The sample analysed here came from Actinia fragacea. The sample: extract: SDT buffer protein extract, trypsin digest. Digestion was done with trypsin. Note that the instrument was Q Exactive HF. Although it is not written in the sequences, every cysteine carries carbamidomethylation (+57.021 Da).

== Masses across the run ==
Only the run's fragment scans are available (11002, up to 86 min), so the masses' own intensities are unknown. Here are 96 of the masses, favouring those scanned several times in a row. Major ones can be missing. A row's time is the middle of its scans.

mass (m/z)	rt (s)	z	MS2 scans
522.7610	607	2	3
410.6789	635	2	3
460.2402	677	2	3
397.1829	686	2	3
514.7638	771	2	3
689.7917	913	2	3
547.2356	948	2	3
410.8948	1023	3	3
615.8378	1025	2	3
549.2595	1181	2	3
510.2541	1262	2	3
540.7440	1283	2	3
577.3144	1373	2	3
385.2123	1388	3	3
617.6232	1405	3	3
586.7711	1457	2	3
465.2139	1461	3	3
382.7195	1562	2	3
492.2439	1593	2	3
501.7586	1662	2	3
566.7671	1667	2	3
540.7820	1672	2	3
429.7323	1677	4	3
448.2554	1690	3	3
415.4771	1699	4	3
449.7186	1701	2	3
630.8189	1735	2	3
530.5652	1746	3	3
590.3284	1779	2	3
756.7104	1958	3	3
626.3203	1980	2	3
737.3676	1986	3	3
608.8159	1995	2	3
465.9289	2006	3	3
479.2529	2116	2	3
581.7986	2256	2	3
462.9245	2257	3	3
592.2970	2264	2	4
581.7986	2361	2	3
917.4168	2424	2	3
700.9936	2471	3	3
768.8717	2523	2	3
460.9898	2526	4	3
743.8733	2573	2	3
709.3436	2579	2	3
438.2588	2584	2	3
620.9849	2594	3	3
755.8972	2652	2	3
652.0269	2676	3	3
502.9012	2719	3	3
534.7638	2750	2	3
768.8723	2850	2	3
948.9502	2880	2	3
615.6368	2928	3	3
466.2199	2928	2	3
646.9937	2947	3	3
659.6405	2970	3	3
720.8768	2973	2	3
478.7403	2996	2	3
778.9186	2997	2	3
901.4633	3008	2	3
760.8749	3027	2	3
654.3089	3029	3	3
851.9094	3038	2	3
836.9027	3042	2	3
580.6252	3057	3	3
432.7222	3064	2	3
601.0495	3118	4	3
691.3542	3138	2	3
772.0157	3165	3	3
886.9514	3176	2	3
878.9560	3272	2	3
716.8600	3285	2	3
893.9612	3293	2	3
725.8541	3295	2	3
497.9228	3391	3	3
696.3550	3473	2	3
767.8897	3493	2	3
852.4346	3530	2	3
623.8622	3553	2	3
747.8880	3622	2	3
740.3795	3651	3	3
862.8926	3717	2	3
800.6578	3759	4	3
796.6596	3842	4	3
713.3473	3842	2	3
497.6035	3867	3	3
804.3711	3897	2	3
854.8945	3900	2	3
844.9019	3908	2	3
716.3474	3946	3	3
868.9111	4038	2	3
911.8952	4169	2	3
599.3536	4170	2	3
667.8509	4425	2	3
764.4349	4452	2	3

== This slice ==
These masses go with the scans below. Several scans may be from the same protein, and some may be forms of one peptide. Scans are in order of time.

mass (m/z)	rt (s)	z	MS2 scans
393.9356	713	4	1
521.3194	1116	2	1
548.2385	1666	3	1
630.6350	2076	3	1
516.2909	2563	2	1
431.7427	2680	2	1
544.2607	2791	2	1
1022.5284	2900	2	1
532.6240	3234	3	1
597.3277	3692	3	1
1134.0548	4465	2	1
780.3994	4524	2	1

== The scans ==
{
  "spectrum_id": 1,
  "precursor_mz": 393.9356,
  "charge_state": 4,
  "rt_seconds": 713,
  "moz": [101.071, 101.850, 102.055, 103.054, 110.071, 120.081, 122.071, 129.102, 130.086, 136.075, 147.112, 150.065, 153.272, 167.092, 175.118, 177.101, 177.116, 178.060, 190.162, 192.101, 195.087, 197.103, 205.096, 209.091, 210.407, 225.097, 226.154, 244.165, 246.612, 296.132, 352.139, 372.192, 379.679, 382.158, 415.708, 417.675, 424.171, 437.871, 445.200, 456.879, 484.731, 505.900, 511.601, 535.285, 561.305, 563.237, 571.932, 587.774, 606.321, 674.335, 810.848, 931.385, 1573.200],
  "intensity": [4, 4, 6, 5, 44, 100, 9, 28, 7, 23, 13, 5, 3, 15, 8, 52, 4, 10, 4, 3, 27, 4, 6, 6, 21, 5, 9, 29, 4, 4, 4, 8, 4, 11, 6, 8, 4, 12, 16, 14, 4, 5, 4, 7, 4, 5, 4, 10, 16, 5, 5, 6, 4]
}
Peptide call: GFGHGGTESHAYQPK
How sure: 99%
Fragment matches: imm(F) 120.081 | a2+ 177.101 | imm(H) 110.071 | y2+ 244.165 | y1-H2O+ 129.102 | int. GH 195.087 | imm(Y) 136.075 | y5+ 606.321 | int. GH-CO 167.092 | y13+++ 456.879 | y1+ 147.112 | y12+++ 437.871 | y11++ 587.774 | y2-H2O+ 226.154 | y6++ 372.192 | y1-NH3+ 130.086 | y4+ 535.285 | b2+ 205.096 | y7++ 415.708 | imm(E) 102.055 | y14+++ 505.900 | int. SH 225.097 | imm(Q) 101.071 | y14++++ 379.679 | int. SH-CO 197.103 | int. SHA 296.132

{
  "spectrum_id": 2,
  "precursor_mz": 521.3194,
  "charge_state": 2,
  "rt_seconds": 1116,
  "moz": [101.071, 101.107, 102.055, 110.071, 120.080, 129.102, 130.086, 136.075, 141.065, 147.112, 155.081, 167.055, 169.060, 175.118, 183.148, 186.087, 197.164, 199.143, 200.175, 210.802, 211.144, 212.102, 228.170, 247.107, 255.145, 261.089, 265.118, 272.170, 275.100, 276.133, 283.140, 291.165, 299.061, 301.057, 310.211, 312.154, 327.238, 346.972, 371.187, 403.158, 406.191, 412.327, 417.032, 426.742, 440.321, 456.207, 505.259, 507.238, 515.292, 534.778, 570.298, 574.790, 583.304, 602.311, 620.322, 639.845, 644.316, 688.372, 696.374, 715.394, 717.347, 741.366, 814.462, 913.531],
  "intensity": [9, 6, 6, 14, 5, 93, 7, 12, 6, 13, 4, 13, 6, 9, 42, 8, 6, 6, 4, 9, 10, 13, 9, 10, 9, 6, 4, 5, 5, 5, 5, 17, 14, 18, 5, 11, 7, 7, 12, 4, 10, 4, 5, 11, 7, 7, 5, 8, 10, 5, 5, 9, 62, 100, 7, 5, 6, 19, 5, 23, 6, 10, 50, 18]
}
Peptide call: KVVIPVDGSK
How sure: 99%
Fragment matches: y6+ 602.311 | y1-H2O+ 129.102 | y8+ 814.462 | y7+ 715.394 | y9+ 913.531 | y3+ 291.165 | y1+ 147.112 | int. PVD 312.154 | b2-NH3+ 211.144 | y4+ 406.191 | b2+ 228.170 | b4+ 440.321 | b3+ 327.238 | y1-NH3+ 130.086 | int. PVDGS 456.207 | a1+ 101.107 | b3-NH3+ 310.211 | y5+ 505.259 | a4+ 412.327 | a2+ 200.175

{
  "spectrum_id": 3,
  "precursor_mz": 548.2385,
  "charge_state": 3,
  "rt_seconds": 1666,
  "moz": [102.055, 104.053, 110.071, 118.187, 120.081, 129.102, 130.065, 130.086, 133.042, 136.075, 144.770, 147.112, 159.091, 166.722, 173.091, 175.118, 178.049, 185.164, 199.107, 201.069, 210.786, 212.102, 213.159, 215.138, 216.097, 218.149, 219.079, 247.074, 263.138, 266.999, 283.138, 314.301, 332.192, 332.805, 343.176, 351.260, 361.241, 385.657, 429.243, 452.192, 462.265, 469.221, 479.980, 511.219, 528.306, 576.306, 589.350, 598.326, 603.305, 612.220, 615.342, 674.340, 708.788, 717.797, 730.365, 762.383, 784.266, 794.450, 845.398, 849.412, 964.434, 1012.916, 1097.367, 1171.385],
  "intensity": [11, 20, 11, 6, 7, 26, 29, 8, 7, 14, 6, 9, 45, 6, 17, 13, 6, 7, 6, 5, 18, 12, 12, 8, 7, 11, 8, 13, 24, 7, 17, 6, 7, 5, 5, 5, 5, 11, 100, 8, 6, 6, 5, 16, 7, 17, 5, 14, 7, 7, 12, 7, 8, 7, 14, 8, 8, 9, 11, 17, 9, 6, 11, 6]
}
Peptide call: KYCCWDDSVPNAK
How sure: 99%
Fragment matches: y4+ 429.243 | imm(W) 159.091 | y1-H2O+ 129.102 | int. PNA 283.138 | imm(Y) 136.075 | y6-NH3+ 598.326 | y7+ 730.365 | y6+ 615.342 | y2+ 218.149 | y8+ 845.398 | b8-H2O+ 1097.367 | y1+ 147.112 | y1-NH3+ 130.086 | b3+ 452.192 | y3+ 332.192 | y5+ 528.306 | b4+ 612.220 | imm(C(cam)) 133.042

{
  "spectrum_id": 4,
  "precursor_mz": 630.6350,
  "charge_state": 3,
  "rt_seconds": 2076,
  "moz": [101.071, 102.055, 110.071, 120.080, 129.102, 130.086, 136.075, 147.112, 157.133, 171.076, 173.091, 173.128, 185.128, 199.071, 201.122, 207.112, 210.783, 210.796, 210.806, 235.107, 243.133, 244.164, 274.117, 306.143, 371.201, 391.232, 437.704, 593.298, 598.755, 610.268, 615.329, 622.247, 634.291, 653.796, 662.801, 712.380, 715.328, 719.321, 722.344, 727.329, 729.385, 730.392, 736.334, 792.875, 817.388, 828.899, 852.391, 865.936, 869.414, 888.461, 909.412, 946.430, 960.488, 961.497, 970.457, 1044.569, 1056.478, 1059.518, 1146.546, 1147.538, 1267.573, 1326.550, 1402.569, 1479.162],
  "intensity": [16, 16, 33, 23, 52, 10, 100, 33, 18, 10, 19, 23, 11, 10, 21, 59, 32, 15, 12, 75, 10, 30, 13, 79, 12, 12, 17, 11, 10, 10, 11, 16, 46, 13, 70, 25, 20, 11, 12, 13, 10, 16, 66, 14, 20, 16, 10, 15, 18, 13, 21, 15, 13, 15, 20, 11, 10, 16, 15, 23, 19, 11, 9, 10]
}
Peptide call: YAALFGPGGFGHGGTESHK
How sure: 99%
Fragment matches: imm(Y) 136.075 | b3+ 306.143 | b2+ 235.107 | y14++ 662.801 | y15++ 736.334 | a2+ 207.112 | y1-H2O+ 129.102 | y13++ 634.291 | imm(H) 110.071 | y1+ 147.112 | imm(F) 120.080 | y9+ 909.412 | y7+ 715.328 | y13+ 1267.573 | int. AL-CO 157.133 | imm(E) 102.055 | y16++ 792.875 | y14-H2O++ 653.796 | y15-H2O++ 727.329 | y3+ 371.201 | int. AL 185.128 | y8+ 852.391 | y10+ 1056.478 | y1-NH3+ 130.086

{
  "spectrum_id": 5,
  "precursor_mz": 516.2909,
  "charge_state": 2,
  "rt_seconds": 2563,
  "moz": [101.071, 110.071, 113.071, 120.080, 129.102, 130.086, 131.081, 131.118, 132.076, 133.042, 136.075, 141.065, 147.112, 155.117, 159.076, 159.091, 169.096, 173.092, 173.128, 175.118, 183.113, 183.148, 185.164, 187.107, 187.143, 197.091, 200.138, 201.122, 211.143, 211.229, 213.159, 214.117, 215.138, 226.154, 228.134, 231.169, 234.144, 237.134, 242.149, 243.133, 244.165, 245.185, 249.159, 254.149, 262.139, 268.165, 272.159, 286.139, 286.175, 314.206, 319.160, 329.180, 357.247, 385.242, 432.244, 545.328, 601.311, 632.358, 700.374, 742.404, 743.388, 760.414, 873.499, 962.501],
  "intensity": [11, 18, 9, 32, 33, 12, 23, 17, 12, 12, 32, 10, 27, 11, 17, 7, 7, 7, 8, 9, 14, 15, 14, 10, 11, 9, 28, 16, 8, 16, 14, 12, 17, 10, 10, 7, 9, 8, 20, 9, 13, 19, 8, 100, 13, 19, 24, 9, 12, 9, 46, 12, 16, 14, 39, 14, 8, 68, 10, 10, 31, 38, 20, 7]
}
Peptide call: GTLQSILGDK
How sure: 99%
Fragment matches: b3-H2O+ 254.149 | y6+ 632.358 | y3+ 319.160 | y4+ 432.244 | y7+ 760.414 | y1-H2O+ 129.102 | y7-NH3+ 743.388 | y1+ 147.112 | b3+ 272.159 | a2+ 131.081 | int. LQ 242.149 | y8+ 873.499 | b2+ 159.076 | int. TL 215.138 | int. SI 201.122 | int. SI-H2O 183.113 | y5+ 545.328 | y2+ 262.139 | a3+ 244.165 | int. LQS 329.180 | y1-NH3+ 130.086 | imm(Q) 101.071 | int. TL-CO 187.143 | b2-H2O+ 141.065 | y7-H2O+ 742.404 | int. SIL 314.206 | int. LGD 286.139 | int. SI-CO 173.128

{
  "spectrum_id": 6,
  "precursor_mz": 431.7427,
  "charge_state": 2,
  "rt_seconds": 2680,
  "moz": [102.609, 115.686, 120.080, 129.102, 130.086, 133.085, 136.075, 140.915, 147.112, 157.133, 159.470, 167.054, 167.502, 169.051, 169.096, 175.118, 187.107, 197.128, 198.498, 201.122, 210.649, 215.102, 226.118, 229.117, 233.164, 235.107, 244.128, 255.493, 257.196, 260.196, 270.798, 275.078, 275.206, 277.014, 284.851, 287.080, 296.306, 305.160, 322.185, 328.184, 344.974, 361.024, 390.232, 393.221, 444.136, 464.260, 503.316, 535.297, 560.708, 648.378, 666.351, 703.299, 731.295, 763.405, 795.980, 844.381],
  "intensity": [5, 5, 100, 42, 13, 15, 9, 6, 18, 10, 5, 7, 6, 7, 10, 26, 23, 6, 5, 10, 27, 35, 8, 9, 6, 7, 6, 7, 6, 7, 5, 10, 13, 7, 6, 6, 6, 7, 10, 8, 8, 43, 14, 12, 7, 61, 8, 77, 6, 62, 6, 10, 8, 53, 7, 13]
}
Peptide call: VDLAAAFR
How sure: 99%
Fragment matches: imm(F) 120.080 | y5+ 535.297 | y6+ 648.378 | y4+ 464.260 | y7+ 763.405 | b2+ 215.102 | y1+ 175.118 | a2+ 187.107 | y3+ 393.221 | y2+ 322.185 | int. DL-CO 201.122 | int. DL 229.117 | b3+ 328.184 | y2-NH3+ 305.160

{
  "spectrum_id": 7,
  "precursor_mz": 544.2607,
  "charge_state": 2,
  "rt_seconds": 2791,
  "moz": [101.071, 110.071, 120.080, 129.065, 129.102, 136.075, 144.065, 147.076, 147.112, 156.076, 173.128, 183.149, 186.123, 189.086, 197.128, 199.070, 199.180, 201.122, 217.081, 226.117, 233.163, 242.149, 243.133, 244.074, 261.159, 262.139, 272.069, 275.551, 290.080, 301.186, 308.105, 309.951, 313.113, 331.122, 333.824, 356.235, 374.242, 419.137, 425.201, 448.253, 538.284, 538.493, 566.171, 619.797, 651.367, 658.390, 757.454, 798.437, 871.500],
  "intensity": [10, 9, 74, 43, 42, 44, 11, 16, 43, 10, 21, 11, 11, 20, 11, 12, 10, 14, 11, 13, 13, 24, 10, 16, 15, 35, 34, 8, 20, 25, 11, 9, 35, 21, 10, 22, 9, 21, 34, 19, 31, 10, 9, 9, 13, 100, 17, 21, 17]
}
Peptide call: ECFLLYDK
How sure: 99%
Fragment matches: imm(F) 120.080 | imm(Y) 136.075 | y1+ 147.112 | y1-H2O+ 129.102 | y2+ 262.139 | b2-H2O+ 272.069 | y3+ 425.201 | y4+ 538.284 | b3-H2O+ 419.137 | y6+ 798.437 | b2+ 290.080 | y5+ 651.367 | int. FLL 374.242

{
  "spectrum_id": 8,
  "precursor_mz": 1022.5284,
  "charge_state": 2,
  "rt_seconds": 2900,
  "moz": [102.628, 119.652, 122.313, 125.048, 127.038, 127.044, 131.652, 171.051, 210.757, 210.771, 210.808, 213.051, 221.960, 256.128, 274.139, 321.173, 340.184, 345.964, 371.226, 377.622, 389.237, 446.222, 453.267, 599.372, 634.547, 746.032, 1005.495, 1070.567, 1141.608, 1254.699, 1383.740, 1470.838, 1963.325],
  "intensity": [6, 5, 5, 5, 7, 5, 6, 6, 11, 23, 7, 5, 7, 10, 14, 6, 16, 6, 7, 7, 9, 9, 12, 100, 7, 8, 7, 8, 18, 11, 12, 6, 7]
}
Peptide call: SSVATNTELANNSGVPIEIK
How sure: 90%
Fragment matches: y5+ 599.372 | y11+ 1141.608 | int. PIE 340.184 | b3+ 274.139 | y13+ 1383.740 | int. PIEI 453.267 | y12+ 1254.699 | b3-H2O+ 256.128 | b5+ 446.222 | y3+ 389.237 | y3-H2O+ 371.226

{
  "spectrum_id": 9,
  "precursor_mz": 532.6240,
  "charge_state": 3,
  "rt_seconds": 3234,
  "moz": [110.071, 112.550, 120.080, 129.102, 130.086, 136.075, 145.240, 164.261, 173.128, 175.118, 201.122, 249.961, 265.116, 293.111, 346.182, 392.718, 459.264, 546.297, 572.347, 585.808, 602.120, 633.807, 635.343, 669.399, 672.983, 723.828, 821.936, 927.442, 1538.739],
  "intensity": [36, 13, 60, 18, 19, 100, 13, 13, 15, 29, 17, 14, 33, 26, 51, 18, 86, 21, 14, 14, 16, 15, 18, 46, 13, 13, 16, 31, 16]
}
Peptide call: YEVLHGIDPLLGNR
How sure: 99%
Fragment matches: imm(Y) 136.075 | y4+ 459.264 | y3+ 346.182 | y6+ 669.399 | imm(H) 110.071 | a2+ 265.116 | b8+ 927.442 | y1+ 175.118 | b2+ 293.111 | y10++ 546.297 | y7++ 392.718 | y5+ 572.347

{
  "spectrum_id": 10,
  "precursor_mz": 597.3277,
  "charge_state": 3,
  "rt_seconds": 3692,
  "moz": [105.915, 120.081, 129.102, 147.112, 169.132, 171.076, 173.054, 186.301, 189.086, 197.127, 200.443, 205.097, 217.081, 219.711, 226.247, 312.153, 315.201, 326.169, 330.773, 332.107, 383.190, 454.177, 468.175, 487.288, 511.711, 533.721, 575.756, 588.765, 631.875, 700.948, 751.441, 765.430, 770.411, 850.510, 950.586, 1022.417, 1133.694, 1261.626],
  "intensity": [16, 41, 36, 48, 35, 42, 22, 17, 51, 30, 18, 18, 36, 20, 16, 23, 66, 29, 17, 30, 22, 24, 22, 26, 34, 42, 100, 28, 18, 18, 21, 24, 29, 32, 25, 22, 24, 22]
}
Peptide call: TDDPVEALVVSHVIPAK
How sure: 99%
Fragment matches: y3+ 315.201 | a2+ 189.086 | y1+ 147.112 | b2+ 217.081 | y1-H2O+ 129.102 | y8+ 850.510 | b3+ 332.107 | int. PVE 326.169 | y11+ 1133.694 | int. DPV 312.153 | y7+ 751.441 | y12++ 631.875

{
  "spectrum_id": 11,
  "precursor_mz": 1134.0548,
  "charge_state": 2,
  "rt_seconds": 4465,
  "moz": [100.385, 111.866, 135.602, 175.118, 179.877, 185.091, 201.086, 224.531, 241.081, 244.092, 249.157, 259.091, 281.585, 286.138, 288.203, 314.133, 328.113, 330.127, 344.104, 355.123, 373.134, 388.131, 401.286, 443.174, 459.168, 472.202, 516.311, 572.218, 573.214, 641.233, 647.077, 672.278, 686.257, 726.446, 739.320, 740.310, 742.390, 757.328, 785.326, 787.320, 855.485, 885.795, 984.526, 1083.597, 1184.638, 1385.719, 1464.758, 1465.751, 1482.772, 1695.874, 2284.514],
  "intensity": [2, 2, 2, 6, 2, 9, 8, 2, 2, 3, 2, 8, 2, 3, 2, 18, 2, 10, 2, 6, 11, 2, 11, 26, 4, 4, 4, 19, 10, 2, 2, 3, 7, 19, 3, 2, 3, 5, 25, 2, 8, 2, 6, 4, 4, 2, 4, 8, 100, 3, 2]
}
Peptide call: (ac)-AAEEENVPSNTVEEPLDLIR
How sure: 99%
Fragment matches: y13+ 1482.772 | b4+ 443.174 | b7+ 785.326 | b5+ 572.218 | y6+ 726.446 | b3+ 314.133 | int. EEN 373.134 | y3+ 401.286 | int. AEE 330.127 | b2+ 185.091 | int. AE 201.086 | y7+ 855.485 | int. EE 259.091 | y13-NH3+ 1465.751 | b6+ 686.257 | y8+ 984.526 | int. EEN-H2O 355.123 | y1+ 175.118 | a7+ 757.328 | y13-H2O+ 1464.758 | y9+ 1083.597 | y10+ 1184.638 | int. EENV 472.202 | y4+ 516.311 | int. AEEE 459.168 | y15+ 1695.874 | a3+ 286.138 | int. EN 244.092 | int. EEE 388.131 | y2+ 288.203 | y12+ 1385.719 | int. EE-H2O 241.081

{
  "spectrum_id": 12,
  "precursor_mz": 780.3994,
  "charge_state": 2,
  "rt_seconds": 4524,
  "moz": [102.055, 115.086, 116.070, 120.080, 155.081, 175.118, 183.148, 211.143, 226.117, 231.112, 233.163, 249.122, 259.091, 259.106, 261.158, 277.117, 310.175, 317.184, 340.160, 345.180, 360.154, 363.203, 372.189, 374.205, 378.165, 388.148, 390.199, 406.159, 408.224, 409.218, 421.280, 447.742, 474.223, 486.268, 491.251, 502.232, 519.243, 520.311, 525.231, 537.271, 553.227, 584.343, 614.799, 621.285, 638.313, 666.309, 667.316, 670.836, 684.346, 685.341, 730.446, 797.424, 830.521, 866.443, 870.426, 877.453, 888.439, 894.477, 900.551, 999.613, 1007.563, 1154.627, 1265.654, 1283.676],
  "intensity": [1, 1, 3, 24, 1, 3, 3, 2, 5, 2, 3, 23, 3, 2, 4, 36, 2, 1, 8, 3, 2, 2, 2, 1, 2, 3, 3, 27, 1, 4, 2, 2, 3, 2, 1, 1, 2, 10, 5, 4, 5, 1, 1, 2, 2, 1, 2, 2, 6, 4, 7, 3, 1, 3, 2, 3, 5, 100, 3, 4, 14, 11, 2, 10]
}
Peptide call: FEEFLPIFQSFR
How sure: 99%
Fragment matches: y7+ 894.477 | b2+ 277.117 | b3+ 406.159 | imm(F) 120.080 | a2+ 249.122 | y8+ 1007.563 | y9+ 1154.627 | y10+ 1283.676 | y5+ 684.346 | b4+ 553.227 | a4+ 525.231 | int. FL 261.158 | y3+ 409.218 | y4+ 537.271 | y1+ 175.118 | int. EE 259.091 | int. FL-CO 233.163 | int. EFL 390.199 | y7-NH3+ 877.453 | b3-H2O+ 388.148 | y6+ 797.424 | int. LP-CO 183.148 | int. LP 211.143 | a5+ 638.313 | int. EFL-H2O 372.189 | y5-NH3+ 667.316 | int. EEFL 519.243 | a3+ 378.165 | y10-H2O+ 1265.654 | y7++ 447.742 | int. PIFQ 486.268 | b2-H2O+ 259.106 | imm(E) 102.055 | b5+ 666.309

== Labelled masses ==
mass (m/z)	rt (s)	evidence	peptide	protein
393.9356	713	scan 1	GFGHGGTESHAYQPK	Cysteine-rich protein 2-like (A0A6P8I2K4)
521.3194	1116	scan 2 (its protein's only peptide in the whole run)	KVVIPVDGSK	Universal stress protein A-like protein (A0A6P8IRU8) (rests on one peptide)
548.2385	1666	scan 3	KYCCWDDSVPNAK	Trefoil factor 2-like (A0A6P8IY78)
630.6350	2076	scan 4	YAALFGPGGFGHGGTESHK	Cysteine-rich protein 2-like (A0A6P8I2K4)
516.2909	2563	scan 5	GTLQSILGDK	D-lactate dehydrogenase (cytochrome) (A0A6P8GY31)
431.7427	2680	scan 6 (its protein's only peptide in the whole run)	VDLAAAFR	Uncharacterized protein LOC116287981 (A0A6P8H2D4) (rests on one peptide)
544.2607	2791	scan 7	ECFLLYDK	Myosin-2 essential light chain-like (A0A6P8IXX1)
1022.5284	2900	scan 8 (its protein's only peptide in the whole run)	SSVATNTELANNSGVPIEIK	Stress response protein nst1-like (A0A6P8J0C4) (rests on one peptide)
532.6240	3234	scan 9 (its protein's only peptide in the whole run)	YEVLHGIDPLLGNR	Uncharacterized protein LOC116286353 (A0A6P8H8C9) (rests on one peptide)
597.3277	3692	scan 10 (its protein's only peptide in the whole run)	TDDPVEALVVSHVIPAK	Probable RNA polymerase II nuclear localization protein SLC7A6OS (A0A6P8HBR3) (rests on one peptide)
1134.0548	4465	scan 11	(ac)-AAEEENVPSNTVEEPLDLIR	U6 snRNA-associated Sm-like protein LSm3 (A0A6P8H714)
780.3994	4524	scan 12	FEEFLPIFQSFR	Myosin-2 essential light chain-like (A0A6P8IXX1)

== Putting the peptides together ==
- Scans 1 and 4: 2 peptides of Cysteine-rich protein 2-like (LOC116297631, A0A6P8I2K4, Actinia tenebrosa). These scans cover residues 65-79 and 138-156 of its 157 residues.
- Scans 7 and 12: 2 peptides of Myosin-2 essential light chain-like (LOC116306084, A0A6P8IXX1, Actinia tenebrosa). These scans cover residues 15-22 and 66-77 of its 150 residues.